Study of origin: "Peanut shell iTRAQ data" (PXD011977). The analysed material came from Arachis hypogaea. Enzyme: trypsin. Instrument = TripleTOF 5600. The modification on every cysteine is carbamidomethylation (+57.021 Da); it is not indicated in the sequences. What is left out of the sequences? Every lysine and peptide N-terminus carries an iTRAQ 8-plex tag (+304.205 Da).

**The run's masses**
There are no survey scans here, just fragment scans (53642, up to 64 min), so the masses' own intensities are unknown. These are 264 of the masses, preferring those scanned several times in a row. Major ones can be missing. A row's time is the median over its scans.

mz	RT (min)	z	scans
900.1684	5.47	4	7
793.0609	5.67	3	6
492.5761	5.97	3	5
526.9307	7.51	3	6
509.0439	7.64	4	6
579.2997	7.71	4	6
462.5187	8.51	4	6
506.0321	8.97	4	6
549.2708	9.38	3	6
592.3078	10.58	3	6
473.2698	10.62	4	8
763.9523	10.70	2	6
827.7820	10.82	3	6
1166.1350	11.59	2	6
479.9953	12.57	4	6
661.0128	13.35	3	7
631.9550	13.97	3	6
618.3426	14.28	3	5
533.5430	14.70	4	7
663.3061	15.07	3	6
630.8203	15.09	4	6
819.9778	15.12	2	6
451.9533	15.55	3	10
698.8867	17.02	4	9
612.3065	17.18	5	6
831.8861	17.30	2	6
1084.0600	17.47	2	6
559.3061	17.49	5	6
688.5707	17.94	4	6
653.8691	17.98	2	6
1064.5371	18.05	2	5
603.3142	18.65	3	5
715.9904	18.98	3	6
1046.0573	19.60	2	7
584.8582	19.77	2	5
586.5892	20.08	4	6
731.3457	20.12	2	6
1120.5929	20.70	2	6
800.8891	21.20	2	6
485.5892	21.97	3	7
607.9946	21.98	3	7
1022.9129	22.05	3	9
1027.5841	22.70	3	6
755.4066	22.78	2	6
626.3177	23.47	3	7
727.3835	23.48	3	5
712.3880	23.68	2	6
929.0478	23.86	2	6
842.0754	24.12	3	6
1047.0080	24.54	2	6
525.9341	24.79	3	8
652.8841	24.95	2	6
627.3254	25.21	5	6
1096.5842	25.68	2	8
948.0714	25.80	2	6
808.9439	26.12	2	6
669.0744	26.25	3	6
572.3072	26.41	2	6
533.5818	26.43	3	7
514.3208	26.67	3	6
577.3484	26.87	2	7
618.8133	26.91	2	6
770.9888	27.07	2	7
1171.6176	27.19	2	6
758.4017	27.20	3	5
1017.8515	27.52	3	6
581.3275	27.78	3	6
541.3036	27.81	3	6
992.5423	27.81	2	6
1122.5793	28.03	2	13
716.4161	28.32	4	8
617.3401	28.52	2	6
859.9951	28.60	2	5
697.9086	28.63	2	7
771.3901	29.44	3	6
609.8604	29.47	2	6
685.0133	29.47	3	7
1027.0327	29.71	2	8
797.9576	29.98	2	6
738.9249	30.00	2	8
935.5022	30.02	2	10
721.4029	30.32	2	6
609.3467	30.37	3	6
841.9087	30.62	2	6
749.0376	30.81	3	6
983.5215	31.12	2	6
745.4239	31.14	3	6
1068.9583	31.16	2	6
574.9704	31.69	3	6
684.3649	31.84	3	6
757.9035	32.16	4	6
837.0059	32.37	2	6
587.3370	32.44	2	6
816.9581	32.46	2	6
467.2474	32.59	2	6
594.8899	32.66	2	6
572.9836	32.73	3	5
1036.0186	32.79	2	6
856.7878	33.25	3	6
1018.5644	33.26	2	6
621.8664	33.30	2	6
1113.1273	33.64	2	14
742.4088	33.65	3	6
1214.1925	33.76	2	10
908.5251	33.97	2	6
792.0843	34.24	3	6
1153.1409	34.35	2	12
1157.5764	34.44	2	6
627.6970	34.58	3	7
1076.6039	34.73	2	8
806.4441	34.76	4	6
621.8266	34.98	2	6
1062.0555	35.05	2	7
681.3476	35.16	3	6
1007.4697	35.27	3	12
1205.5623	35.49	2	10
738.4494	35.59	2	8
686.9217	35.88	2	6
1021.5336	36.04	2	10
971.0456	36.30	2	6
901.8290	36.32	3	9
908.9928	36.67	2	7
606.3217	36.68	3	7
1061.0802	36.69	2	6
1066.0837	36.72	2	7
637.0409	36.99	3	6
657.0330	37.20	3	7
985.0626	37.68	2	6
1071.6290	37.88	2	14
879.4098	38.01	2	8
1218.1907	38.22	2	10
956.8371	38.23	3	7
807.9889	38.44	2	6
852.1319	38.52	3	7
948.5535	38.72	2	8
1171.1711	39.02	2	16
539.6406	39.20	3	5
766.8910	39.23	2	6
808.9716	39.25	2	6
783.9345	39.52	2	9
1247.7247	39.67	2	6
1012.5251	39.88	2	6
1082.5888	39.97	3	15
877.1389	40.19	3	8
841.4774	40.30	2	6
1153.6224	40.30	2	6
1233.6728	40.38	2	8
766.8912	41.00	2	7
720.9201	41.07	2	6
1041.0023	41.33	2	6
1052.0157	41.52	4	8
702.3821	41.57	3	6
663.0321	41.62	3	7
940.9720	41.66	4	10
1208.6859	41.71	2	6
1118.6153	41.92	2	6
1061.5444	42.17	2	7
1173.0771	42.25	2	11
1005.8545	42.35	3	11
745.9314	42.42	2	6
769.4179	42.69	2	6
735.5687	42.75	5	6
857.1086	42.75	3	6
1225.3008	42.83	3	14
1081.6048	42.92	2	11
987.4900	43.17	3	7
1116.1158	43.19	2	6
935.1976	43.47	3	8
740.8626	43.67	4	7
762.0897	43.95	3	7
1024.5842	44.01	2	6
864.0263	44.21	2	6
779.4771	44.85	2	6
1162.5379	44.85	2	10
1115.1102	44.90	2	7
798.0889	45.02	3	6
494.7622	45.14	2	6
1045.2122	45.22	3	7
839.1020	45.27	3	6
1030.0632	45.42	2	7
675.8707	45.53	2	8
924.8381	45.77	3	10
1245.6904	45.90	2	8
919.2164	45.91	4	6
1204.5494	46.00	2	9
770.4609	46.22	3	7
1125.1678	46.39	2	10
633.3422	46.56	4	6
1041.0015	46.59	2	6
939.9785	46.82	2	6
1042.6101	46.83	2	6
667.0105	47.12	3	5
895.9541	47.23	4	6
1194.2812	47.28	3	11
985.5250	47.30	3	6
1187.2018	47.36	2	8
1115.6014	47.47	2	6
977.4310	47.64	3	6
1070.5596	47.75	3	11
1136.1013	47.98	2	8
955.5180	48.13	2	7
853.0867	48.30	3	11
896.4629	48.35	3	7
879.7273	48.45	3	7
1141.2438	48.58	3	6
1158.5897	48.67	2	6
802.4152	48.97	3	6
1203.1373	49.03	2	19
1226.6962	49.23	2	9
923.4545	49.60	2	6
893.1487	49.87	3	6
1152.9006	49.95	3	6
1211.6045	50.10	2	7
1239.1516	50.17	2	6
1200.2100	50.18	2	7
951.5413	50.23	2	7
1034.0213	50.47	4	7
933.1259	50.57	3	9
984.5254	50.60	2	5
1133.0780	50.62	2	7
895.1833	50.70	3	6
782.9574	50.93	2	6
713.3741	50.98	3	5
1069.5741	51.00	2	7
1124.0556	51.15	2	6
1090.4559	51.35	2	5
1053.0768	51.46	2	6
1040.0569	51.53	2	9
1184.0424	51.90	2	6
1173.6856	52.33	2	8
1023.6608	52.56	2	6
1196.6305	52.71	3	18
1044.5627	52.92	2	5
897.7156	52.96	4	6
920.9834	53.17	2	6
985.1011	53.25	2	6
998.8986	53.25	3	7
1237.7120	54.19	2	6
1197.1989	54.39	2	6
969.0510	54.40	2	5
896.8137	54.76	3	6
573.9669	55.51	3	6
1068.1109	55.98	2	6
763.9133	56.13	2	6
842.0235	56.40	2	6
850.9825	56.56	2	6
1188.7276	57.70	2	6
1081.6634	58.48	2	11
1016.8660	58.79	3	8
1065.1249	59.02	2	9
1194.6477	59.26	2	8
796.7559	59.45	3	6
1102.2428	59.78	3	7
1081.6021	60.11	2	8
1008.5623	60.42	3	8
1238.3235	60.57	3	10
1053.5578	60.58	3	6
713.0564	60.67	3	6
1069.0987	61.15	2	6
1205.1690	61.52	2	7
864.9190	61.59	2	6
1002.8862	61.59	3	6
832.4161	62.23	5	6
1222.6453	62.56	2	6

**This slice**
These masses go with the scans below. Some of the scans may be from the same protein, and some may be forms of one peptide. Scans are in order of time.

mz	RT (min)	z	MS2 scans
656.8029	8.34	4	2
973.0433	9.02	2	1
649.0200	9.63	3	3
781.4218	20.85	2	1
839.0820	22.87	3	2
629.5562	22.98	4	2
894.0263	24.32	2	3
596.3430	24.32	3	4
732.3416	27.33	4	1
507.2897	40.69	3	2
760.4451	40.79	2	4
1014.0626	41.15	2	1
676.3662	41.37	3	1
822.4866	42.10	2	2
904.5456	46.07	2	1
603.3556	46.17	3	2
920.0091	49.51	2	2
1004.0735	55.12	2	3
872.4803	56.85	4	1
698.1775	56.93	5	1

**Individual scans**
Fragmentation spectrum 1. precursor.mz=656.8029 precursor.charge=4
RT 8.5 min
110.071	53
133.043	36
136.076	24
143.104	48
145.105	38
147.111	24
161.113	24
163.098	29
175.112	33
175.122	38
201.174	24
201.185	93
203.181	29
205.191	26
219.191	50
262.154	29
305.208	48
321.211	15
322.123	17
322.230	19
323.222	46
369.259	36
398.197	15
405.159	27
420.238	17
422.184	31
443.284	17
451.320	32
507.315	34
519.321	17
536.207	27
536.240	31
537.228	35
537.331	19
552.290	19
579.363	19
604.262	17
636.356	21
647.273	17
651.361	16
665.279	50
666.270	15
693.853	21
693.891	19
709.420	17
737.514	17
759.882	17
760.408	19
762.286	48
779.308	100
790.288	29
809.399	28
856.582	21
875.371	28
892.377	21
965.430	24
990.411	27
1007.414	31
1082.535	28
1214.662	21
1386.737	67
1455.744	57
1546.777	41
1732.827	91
Rank 1: KFESGGGDCADLNENCSR [very high, 99%]
Peak assignments: C(cam) immonium (133.043), y1 (175.122), y2 (262.154), b1^2 (369.259), y3-NH3 (405.159), y3 (422.184), b3^2 (507.315), b7^2 (636.356), y5 (665.279), b8^2 (693.891), b1 (737.514), y6-NH3 (762.286), y6 (779.308), b10^2 (809.399), a2 (856.582), y7-NH3 (875.371), y7 (892.377), y8-NH3 (990.411), y8 (1007.414), b8 (1386.737), b9 (1546.777), b11 (1732.827)

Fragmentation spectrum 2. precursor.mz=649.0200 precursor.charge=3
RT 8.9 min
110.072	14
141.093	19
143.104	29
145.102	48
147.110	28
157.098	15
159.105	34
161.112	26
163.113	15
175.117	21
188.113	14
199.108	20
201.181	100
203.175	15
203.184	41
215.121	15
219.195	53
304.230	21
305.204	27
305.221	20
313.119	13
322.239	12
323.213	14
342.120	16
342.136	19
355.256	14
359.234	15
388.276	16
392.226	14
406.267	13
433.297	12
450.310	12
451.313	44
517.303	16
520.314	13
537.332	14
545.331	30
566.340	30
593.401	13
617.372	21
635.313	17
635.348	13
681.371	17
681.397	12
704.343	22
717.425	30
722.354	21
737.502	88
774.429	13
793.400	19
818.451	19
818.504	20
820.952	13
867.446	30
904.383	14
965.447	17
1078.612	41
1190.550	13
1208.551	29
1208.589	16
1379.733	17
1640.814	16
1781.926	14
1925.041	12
Rank 1: KPEDWDDK [very high, 99%]
Peak assignments: y1 (451.313), y2 (566.340), y3 (681.371), b1 (737.502), y4 (867.446), y5-NH3 (965.447), b4 (1078.612), y7-H2O (1190.550), y7 (1208.589), b6 (1379.733)

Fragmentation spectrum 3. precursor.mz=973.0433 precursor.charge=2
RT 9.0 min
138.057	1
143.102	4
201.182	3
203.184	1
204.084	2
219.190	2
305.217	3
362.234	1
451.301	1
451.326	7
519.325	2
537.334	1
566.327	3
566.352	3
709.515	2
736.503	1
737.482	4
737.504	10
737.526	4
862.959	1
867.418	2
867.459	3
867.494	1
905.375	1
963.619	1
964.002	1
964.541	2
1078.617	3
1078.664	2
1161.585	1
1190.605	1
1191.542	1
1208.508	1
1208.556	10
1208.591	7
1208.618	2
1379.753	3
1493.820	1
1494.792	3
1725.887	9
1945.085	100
Same neutral mass as scan 2, at another charge and at about the same time. The peaks in common include scan 2's b1, b4, b6, y2 and y4.
Rank 1: KPEDWDDK [very high, 99%]
Peak assignments: whole tag (305.217), y1 (451.326), y2 (566.352), a1 (709.515), b1 (737.504), y4 (867.459), b3 (963.619), prec-NH3^2 (964.541), b4 (1078.617), y7-NH3 (1191.542), y7 (1208.556), b6 (1379.753), b7 (1494.792), prec (1945.085)

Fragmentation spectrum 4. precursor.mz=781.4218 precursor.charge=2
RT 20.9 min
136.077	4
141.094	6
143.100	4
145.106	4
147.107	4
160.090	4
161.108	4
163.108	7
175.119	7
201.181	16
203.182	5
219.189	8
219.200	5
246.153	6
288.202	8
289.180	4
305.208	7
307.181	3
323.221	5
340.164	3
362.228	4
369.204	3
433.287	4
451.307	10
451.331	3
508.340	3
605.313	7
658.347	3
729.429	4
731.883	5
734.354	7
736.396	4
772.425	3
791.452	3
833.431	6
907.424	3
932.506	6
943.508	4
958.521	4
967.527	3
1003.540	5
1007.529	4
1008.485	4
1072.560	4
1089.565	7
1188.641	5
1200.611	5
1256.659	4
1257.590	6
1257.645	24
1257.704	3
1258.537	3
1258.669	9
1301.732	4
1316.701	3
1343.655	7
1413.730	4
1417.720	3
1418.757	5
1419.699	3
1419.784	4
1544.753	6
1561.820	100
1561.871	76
Rank 1: GQDEVVAAIEAR [high, 90%]
Peak assignments: y1 (175.119), y2 (246.153), b1 (362.228), b3 (605.313), y7 (729.429), b4 (734.354), prec-H2O^2 (772.425), b5 (833.431), b6 (932.506), b7 (1003.540), y10 (1072.560), y11 (1200.611), b10 (1316.701)

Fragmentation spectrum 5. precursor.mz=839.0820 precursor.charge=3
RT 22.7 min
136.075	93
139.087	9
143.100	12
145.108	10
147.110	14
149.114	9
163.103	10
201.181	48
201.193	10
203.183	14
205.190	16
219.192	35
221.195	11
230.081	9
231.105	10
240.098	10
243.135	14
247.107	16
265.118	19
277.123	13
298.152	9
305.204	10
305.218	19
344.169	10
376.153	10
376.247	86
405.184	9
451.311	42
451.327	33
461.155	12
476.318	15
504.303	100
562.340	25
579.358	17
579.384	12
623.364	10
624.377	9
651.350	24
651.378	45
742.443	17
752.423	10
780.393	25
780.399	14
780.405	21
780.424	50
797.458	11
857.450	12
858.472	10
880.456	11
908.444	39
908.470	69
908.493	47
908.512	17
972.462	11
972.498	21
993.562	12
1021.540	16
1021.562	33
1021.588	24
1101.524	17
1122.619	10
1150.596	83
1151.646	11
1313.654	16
Rank 1: AQFEQLEYTEDDYQK [very high, 99%]
Peak assignments: Y immonium (136.075), YT-H2O internal (247.107), YT internal (265.118), b1 (376.247), y1 (451.311), a2 (476.318), b2 (504.303), y2-NH3 (562.340), y2 (579.384), b3 (651.378), y3 (742.443), a4 (752.423), b4 (780.424), y4 (857.450), b5 (908.470), y5 (972.498), a6 (993.562), b6 (1021.562), y6 (1101.524), b7 (1150.596), b8 (1313.654)

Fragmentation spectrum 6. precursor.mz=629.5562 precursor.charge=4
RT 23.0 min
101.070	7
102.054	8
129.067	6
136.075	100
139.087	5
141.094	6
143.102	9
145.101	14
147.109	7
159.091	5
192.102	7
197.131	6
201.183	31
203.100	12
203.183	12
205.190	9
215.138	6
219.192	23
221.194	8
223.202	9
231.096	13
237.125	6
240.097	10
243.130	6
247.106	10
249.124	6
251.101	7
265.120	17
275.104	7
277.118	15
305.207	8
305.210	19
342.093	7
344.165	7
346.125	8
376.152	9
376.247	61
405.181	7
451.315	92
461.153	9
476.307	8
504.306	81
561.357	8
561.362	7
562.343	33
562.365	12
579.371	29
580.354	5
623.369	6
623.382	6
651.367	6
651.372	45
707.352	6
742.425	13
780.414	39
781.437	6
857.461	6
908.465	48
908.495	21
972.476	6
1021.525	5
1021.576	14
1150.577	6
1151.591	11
The same neutral mass as scan 5, in a different charge state and at about the same time. The peaks in common include scan 5's b3, b4, b5, b7, y1, y2, y3 and y4.
Rank 1: AQFEQLEYTEDDYQK [very high, 99%]
Peak assignments: Q immonium (101.070), E immonium (102.054), Y immonium (136.075), TE-CO internal (203.100), LE-CO internal (215.138), TE internal (231.096), LE internal (243.130), FE-CO internal (249.124), FE internal (277.118), whole tag (305.210), TED internal (346.125), b1 (376.247), y1 (451.315), a2 (476.307), b2 (504.306), y2-H2O (561.362), y2-NH3 (562.343), y2 (579.371), a3 (623.382), b3 (651.372), y3 (742.425), b4 (780.414), y4 (857.461), b5 (908.465), y5 (972.476), b7 (1150.577)

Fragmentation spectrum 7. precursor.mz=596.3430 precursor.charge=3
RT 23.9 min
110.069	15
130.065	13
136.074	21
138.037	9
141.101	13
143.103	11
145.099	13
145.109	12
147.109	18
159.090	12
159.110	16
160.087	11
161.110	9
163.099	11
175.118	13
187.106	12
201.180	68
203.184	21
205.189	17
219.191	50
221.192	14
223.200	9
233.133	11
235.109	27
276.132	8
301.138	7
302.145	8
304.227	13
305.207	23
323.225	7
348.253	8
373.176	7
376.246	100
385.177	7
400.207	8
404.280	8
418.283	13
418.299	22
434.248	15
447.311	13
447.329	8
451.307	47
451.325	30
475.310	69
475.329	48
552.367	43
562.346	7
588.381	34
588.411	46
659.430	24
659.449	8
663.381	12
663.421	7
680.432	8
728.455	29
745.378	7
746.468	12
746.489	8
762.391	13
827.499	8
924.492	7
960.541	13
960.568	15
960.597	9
Rank 1: AVLASVDFQTK [very high, 99%]
Peak assignments: a1 (348.253), b1 (376.246), a2 (447.329), y1 (451.325), b2 (475.310), y2 (552.367), b3 (588.411), b4 (659.430), y3 (680.432), b5-H2O (728.455), b5 (746.468), y4 (827.499), y5-H2O (924.492), b7 (960.568)

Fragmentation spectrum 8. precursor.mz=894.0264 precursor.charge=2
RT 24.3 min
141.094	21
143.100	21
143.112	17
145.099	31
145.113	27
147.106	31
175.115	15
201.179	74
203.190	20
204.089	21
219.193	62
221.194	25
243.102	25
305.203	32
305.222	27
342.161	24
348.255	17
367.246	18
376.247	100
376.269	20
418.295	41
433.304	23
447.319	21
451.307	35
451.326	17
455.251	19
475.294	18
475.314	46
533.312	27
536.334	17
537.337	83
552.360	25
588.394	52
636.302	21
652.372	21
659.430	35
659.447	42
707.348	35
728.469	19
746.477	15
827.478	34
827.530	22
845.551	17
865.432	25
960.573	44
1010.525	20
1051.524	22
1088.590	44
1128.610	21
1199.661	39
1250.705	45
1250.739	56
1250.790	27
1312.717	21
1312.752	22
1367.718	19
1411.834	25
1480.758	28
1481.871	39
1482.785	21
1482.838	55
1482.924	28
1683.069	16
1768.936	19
The same neutral mass as scan 7, at another charge and at about the same time. Shared peaks include scan 7's b1, b2, b5, b7, y1 and y2.
Rank 1: AVLASVDFQTK [very high, 99%]
Peak assignments: a1 (348.255), b1 (376.247), a2 (447.319), y1 (451.326), b2 (475.314), y2 (552.360), b3 (588.394), b4 (659.447), b5-H2O (728.469), b5 (746.477), y4 (827.478), b6-H2O (827.530), b6 (845.551), b7 (960.573), y7 (1128.610), y8 (1199.661), y9 (1312.752), y10 (1411.834)

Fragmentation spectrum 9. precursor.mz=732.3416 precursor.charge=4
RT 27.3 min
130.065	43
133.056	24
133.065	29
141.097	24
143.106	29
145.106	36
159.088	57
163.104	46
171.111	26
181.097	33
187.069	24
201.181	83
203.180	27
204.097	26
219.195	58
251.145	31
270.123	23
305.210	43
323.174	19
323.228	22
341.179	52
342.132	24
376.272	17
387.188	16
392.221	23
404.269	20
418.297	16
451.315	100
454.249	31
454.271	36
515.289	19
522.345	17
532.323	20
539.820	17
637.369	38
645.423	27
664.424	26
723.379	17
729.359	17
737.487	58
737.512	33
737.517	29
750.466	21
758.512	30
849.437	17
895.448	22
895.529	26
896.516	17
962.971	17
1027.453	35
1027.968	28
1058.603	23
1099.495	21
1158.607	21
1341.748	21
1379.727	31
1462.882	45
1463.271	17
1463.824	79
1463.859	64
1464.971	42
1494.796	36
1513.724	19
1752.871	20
Rank 1: KPEDWDDEEDGEWTAPTIAN [moderate, 80%]; alternatively another sequence or form [very low, 20%]
Peak assignments: y2-NH3 (187.069), y2 (204.097), y5 (515.289), b4^2 (539.820), b1 (737.512), b11^2 (962.971), b6 (1379.727), b7 (1494.796), b9 (1752.871)

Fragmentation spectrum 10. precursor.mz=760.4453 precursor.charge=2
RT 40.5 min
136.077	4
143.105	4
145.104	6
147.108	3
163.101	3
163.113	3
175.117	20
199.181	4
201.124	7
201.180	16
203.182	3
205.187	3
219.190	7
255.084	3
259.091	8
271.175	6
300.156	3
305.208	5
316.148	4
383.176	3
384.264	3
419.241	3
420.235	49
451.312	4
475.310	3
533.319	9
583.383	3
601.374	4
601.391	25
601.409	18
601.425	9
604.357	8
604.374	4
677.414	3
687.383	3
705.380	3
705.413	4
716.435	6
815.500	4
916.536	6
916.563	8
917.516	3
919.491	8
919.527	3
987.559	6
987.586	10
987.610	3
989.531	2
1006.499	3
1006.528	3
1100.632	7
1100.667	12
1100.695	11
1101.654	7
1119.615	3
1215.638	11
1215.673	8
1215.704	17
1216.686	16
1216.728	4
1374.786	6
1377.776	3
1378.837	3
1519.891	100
Rank 1: DLATVDSILLR [very high, 99%]
Peak assignments: y1 (175.117), y2-NH3 (271.175), whole tag (305.208), TVD internal (316.148), y3-NH3 (384.264), b1 (420.235), b2 (533.319), y5-H2O (583.383), y5 (601.409), b3 (604.357), a4 (677.414), b4-H2O (687.383), b4 (705.413), y6 (716.435), y7 (815.500), y8 (916.536), b6 (919.491), y9 (987.586), b7 (1006.528), y10 (1100.667), b8 (1119.615), prec (1519.891)

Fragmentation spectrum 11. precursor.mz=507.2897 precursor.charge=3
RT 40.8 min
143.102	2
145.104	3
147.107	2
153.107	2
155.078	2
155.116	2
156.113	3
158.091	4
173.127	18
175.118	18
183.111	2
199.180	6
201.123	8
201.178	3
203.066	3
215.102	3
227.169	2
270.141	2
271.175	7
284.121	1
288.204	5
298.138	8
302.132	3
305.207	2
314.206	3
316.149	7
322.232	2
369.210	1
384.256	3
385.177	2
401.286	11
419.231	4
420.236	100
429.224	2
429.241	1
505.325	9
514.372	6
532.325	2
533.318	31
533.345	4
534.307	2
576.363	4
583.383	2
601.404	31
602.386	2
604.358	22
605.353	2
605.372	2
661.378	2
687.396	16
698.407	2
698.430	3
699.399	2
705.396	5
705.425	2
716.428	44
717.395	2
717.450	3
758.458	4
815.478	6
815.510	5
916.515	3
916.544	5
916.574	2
Same neutral mass as scan 10, in a different charge state and at about the same time. Shared peaks include that scan's b1, b2, b3, y1, y5, y6, y7 and y8.
Rank 1: DLATVDSILLR [very high, 99%]
Peak assignments: y1-NH3 (158.091), TV-CO internal (173.127), y1 (175.118), TV-H2O internal (183.111), TV internal (201.123), DS internal (203.066), VD internal (215.102), y2-NH3 (271.175), VDS-H2O internal (284.121), y2 (288.204), TVD-H2O internal (298.138), VDS internal (302.132), SIL internal (314.206), TVD internal (316.149), y3-NH3 (384.256), y3 (401.286), b1 (420.236), a2 (505.325), y4 (514.372), b2 (533.318), a3 (576.363), y5-H2O (583.383), y5 (601.404), b3 (604.358), b4-H2O (687.396), y6-H2O (698.430), y6-NH3 (699.399), b4 (705.396), y6 (716.428), y7 (815.510), y8 (916.544)

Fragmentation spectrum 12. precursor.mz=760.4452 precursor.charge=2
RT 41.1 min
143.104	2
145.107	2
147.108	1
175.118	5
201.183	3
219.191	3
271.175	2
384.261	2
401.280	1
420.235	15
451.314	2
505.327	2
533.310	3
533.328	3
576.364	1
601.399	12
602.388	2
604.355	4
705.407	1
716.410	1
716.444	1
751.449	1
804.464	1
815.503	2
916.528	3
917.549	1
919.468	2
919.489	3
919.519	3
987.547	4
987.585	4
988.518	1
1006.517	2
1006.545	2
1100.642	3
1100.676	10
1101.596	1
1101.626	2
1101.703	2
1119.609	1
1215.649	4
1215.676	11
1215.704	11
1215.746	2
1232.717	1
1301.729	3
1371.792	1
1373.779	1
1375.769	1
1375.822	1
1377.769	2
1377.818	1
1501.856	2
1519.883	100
The same precursor as scan 10. The peaks in common include that scan's b7, b8, y1, y5, y6, y7, y9 and y10.
Rank 1: DLATVDSILLR [very high, 99%]
Peak assignments: y1 (175.118), y2-NH3 (271.175), y3-NH3 (384.261), y3 (401.280), b1 (420.235), a2 (505.327), b2 (533.328), a3 (576.364), y5 (601.399), b3 (604.355), b4 (705.407), y6 (716.444), prec-H2O^2 (751.449), b5 (804.464), y7 (815.503), b6 (919.489), y9 (987.585), b7-H2O (988.518), b7 (1006.545), y10 (1100.676), b8-H2O (1101.596), b8 (1119.609), b9 (1232.717)

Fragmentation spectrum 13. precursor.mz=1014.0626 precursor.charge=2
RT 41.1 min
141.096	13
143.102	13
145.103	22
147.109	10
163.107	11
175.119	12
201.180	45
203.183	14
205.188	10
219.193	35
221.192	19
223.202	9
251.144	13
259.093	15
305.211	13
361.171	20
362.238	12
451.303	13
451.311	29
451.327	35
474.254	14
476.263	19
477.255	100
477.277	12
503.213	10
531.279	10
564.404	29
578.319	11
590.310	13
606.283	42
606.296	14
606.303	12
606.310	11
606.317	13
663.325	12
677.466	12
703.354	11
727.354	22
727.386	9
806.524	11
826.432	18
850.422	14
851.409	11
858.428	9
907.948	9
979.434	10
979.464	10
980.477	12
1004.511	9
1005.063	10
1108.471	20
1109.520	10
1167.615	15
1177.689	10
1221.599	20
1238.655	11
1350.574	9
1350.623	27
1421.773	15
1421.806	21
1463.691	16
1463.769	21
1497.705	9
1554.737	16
Rank 1: GDEPFEELEILK [very high, 99%]
Peak assignments: whole tag (305.211), b1 (362.238), y1 (451.311), b2 (477.255), EPFE internal (503.213), y2 (564.404), a3 (578.319), b3 (606.303), b4 (703.354), y4 (806.524), b5 (850.422), b6 (979.464), prec-H2O^2 (1005.063), y7 (1177.689), b8 (1221.599), b9 (1350.623), y9 (1421.806)

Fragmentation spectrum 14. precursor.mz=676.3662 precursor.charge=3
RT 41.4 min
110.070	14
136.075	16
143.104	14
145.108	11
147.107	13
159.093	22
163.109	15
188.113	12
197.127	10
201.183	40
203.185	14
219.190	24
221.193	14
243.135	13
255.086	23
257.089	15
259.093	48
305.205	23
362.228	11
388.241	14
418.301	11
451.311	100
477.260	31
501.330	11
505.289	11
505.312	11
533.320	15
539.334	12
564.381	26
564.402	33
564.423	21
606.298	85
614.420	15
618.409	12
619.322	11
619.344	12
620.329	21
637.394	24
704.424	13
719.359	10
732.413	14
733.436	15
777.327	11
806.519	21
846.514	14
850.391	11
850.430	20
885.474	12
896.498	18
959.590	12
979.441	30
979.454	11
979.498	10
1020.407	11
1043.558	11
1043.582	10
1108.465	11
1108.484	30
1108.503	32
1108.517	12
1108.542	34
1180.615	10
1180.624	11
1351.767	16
Same neutral mass as scan 13, in a different charge state and at about the same time. Shared peaks include that scan's b2, b3, b5, b6, y1, y2 and y4.
Rank 1: GDEPFEELEILK [very high, 99%]
Peak assignments: b1 (362.228), y1 (451.311), b2 (477.260), y2 (564.402), b3 (606.298), y4 (806.519), b5 (850.430), b6 (979.454), b7 (1108.517)

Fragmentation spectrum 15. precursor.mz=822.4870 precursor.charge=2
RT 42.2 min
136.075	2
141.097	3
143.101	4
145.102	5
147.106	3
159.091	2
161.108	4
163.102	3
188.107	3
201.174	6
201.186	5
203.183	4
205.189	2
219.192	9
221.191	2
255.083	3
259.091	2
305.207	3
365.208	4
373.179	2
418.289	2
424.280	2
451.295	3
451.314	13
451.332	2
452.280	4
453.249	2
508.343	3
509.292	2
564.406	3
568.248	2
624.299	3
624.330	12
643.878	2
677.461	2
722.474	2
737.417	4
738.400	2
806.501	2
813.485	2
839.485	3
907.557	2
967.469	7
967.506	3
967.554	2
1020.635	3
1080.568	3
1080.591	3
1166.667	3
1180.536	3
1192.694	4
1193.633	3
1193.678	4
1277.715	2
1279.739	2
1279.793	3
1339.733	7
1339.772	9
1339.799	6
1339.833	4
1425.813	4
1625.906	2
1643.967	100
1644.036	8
Rank 1: FGDITELIK [very high, 99%]
Peak assignments: y1 (451.314), b1 (452.280), y2 (564.406), b3 (624.330), b4 (737.417), prec-H2O^2 (813.485), b6 (967.506), b7 (1080.591), b8 (1193.678)

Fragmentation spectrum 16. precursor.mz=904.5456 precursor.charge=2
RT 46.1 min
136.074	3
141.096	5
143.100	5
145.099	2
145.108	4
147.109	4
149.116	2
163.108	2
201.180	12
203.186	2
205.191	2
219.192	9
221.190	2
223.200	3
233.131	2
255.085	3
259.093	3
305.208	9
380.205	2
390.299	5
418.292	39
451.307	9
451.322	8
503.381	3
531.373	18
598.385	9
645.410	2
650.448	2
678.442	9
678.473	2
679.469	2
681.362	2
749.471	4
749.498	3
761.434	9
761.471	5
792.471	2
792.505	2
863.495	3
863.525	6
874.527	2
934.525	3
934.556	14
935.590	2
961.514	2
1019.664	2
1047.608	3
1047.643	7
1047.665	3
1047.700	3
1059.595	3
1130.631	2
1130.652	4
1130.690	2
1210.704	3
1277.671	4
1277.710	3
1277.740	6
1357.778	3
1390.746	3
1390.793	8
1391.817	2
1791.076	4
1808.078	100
Rank 1: LIFANAIYFK [very high, 99%]
Peak assignments: Y immonium (136.074), whole tag (305.208), a1 (390.299), b1 (418.292), y1 (451.322), a2 (503.381), b2 (531.373), y2 (598.385), a3 (650.448), b3 (678.442), b4 (749.471), y3 (761.434), b5 (863.525), y4 (874.527), b6 (934.556), b7 (1047.643), y6 (1059.595), y7 (1130.652), b8 (1210.704), y8 (1277.710), b9 (1357.778), y9 (1390.793), prec (1808.078)

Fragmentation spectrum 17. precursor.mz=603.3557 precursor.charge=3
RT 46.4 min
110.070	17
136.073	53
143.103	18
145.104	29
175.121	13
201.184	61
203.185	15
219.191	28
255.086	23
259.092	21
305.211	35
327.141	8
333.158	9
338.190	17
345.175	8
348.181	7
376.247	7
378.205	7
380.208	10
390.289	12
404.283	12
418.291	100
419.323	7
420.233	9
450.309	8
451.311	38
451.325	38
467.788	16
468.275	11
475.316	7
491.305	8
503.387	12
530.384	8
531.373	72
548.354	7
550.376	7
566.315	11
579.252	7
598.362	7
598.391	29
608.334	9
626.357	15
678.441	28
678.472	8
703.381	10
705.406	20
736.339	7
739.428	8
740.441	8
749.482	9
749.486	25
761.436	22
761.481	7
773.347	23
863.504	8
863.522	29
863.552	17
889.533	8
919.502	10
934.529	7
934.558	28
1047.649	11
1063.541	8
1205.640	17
The same neutral mass as scan 16, at another charge and at about the same time. The peaks in common include scan 16's b3, b4, b5, b6, b7, y1, y2 and y3.
Rank 1: LIFANAIYFK [very high, 99%]
Peak assignments: Y immonium (136.073), whole tag (305.211), b1 (418.291), y1 (451.325), a2 (503.387), b2 (531.373), y2 (598.391), b3 (678.441), b4 (749.486), y3 (761.436), b5 (863.522), b6 (934.558), b7 (1047.649)

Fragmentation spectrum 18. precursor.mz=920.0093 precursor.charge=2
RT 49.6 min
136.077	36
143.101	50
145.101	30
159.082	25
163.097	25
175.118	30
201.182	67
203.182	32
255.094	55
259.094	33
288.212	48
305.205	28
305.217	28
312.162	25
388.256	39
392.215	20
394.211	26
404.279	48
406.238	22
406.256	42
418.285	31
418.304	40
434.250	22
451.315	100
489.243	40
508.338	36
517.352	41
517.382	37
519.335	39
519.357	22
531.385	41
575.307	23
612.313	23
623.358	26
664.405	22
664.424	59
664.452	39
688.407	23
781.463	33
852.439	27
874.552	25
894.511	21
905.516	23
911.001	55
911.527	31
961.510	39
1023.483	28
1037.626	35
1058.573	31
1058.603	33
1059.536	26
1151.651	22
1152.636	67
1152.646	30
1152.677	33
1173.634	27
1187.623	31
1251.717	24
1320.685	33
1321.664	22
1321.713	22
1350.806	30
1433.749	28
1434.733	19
Rank 1: TLFDLQEISAEIR [very high, 99%]
Peak assignments: y1 (175.118), b1 (406.256), b2 (519.335), y5 (575.307), y6 (688.407), b5 (894.511), prec-H2O^2 (911.001), y9 (1058.573), y11 (1320.685), y12 (1433.749)

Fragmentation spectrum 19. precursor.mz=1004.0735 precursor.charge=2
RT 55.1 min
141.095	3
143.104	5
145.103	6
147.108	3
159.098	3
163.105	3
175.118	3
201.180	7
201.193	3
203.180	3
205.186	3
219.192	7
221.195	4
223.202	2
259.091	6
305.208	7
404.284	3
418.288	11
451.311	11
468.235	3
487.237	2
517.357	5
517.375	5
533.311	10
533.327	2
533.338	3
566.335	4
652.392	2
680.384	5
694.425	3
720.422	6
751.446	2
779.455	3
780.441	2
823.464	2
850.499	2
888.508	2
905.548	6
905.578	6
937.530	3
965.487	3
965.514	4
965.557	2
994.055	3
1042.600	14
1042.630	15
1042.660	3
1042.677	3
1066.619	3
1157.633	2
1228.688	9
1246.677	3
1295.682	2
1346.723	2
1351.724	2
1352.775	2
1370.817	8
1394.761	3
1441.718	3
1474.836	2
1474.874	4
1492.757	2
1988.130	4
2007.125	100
Rank 1: IDFVADHPFLFLIR [very high, 99%]
Peak assignments: y1 (175.118), b2 (533.327), a3 (652.392), b3 (680.384), b4 (779.455), b5 (850.499), y7 (905.548), a6 (937.530), b6 (965.514), y8 (1042.630), y9 (1157.633), y10 (1228.688), b9 (1346.723), y12 (1474.836), prec (2007.125)

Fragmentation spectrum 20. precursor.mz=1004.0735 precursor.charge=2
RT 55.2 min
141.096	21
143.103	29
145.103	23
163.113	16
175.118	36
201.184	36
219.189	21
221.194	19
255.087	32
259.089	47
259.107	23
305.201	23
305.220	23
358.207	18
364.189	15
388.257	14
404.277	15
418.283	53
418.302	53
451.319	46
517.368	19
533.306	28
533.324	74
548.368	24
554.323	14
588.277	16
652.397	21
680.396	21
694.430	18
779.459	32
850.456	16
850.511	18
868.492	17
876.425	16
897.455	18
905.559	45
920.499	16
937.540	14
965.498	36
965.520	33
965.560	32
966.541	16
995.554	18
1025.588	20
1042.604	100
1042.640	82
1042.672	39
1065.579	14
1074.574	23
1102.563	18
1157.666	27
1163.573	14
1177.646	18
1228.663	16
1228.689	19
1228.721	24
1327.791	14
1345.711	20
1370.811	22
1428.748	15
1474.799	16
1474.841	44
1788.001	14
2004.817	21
Same precursor as scan 19 and at about the same time. Shared peaks include scan 19's b3, b4, b5, b6, y1, y7, y10 and y12.
Rank 1: IDFVADHPFLFLIR [very high, 99%]
Peak assignments: y1 (175.118), b1 (418.302), b2 (533.324), a3 (652.397), b3 (680.396), b4 (779.459), b5 (850.511), y7 (905.559), b6 (965.520), prec-NH3^2 (995.554), y8-NH3 (1025.588), y8 (1042.604), b7 (1102.563), y9 (1157.666), y10 (1228.689), y12 (1474.841)

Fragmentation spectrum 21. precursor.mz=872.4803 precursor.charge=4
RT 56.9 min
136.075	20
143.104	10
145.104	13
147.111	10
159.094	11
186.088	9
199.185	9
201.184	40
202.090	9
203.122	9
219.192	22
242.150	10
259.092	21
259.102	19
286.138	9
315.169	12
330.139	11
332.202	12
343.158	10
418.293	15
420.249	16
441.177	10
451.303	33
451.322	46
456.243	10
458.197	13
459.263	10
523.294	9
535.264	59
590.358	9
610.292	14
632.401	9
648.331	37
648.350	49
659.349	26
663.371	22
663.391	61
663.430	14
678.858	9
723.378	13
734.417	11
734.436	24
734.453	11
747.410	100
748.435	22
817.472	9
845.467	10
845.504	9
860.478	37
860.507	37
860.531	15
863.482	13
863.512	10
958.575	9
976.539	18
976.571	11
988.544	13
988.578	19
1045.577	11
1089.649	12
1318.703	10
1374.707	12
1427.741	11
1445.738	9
Rank 1: DDLVIGAGSNAGALLVDGLGDGILLEAPDK [high, 90%]
Peak assignments: NA internal (186.088), IGA internal (242.150), GSN internal (259.102), DGL internal (286.138), AGSN internal (330.139), y3^2 (332.202), y1 (451.322), b2 (535.264), b3 (648.350), y3 (663.391), y4 (734.436), b4 (747.410), y5-H2O (845.467), b5 (860.507), y5 (863.482), y6 (976.571), b7 (988.578), b8 (1045.577), y7 (1089.649), b12 (1374.707), b13-H2O (1427.741), b13 (1445.738)

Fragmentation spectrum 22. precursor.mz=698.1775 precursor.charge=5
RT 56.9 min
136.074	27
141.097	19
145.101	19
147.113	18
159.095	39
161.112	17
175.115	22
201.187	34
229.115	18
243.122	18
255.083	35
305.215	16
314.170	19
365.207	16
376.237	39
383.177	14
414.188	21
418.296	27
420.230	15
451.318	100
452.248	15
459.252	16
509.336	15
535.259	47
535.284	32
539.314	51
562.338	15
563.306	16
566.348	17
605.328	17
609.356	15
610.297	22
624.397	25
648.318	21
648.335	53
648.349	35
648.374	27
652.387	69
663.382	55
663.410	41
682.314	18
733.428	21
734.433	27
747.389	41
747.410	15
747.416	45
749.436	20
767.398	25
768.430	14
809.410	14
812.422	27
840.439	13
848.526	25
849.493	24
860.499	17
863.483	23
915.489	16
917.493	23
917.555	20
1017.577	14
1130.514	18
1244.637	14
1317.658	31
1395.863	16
Same neutral mass as scan 21, in a different charge state and at about the same time. Recurring here: that scan's b2, b3, b4, b5, y1, y4 and y5.
Rank 1: DDLVIGAGSNAGALLVDGLGDGILLEAPDK [high, 90%]
Peak assignments: LEA internal (314.170), y1 (451.318), b2 (535.259), y2 (566.348), b3 (648.349), y4 (734.433), b4 (747.416), b5 (860.499), y5 (863.483)

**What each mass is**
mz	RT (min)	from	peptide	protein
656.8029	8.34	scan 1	KFESGGGDCADLNENCSR	procollagen-proline 4-dioxygenase (A0A444X821)
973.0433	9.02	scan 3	KPEDWDDK	Calreticulin (A0A445BKU9)
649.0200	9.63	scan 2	KPEDWDDK	Calreticulin (A0A445BKU9)
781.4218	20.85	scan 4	GQDEVVAAIEAR	procollagen-proline 4-dioxygenase (A0A444X821)
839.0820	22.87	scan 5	AQFEQLEYTEDDYQK	4-hydroxy-3-methylbut-2-en-1-yl diphosphate synthase (ferredoxin), chloroplastic (A0A445BVW2)
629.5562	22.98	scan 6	AQFEQLEYTEDDYQK	4-hydroxy-3-methylbut-2-en-1-yl diphosphate synthase (ferredoxin), chloroplastic (A0A445BVW2)
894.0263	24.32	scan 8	AVLASVDFQTK	Serpin domain-containing protein (A0A445EW59)
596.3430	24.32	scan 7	AVLASVDFQTK	Serpin domain-containing protein (A0A445EW59)
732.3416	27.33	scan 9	KPEDWDDEEDGEWTAPTIAN (uncertain)	Calreticulin (A0A445BKU9), if the peptide is right
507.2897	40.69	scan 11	DLATVDSILLR	4-hydroxy-3-methylbut-2-en-1-yl diphosphate synthase (ferredoxin), chloroplastic (A0A445BVW2)
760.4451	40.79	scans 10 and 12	DLATVDSILLR	4-hydroxy-3-methylbut-2-en-1-yl diphosphate synthase (ferredoxin), chloroplastic (A0A445BVW2)
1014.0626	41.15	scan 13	GDEPFEELEILK	a variant or close relative of 4-hydroxy-3-methylbut-2-en-1-yl diphosphate synthase (ferredoxin), chloroplastic (A0A445BVW2)
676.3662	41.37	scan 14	GDEPFEELEILK	a variant or close relative of 4-hydroxy-3-methylbut-2-en-1-yl diphosphate synthase (ferredoxin), chloroplastic (A0A445BVW2)
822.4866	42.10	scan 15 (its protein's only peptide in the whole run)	FGDITELIK	Eukaryotic translation initiation factor 2A (A0A444X2Q7) (rests on one peptide)
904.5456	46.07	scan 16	LIFANAIYFK	Serpin domain-containing protein (A0A445EW59)
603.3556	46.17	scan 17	LIFANAIYFK	Serpin domain-containing protein (A0A445EW59)
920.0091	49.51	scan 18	TLFDLQEISAEIR	4-hydroxy-3-methylbut-2-en-1-yl diphosphate synthase (ferredoxin), chloroplastic (A0A445BVW2) (or a close relative)
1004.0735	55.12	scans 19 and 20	IDFVADHPFLFLIR	Serpin domain-containing protein (A0A445EW59)
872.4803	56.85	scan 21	DDLVIGAGSNAGALLVDGLGDGILLEAPDK	4-hydroxy-3-methylbut-2-en-1-yl diphosphate synthase (ferredoxin), chloroplastic (A0A445BVW2)
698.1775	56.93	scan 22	DDLVIGAGSNAGALLVDGLGDGILLEAPDK	4-hydroxy-3-methylbut-2-en-1-yl diphosphate synthase (ferredoxin), chloroplastic (A0A445BVW2)

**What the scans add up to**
- Scans 1 and 4: 2 peptides of procollagen-proline 4-dioxygenase (Ahy_B10g105400, A0A444X821). These scans cover residues 119-130 and 308-325 of its 356 residues.
- Scans 5, 6, 10, 11, 12, 13, 14, 18, 21 and 22: 5 peptides of 4-hydroxy-3-methylbut-2-en-1-yl diphosphate synthase (ferredoxin), chloroplastic (Ahy_A08g039301, A0A445BVW2) or of its close relatives.
- Scans 7, 8, 16, 17, 19 and 20: 3 peptides of Serpin domain-containing protein (Ahy_A01g004462, A0A445EW59). These scans cover residues 140-150, 185-194 and 377-390 of its 409 residues.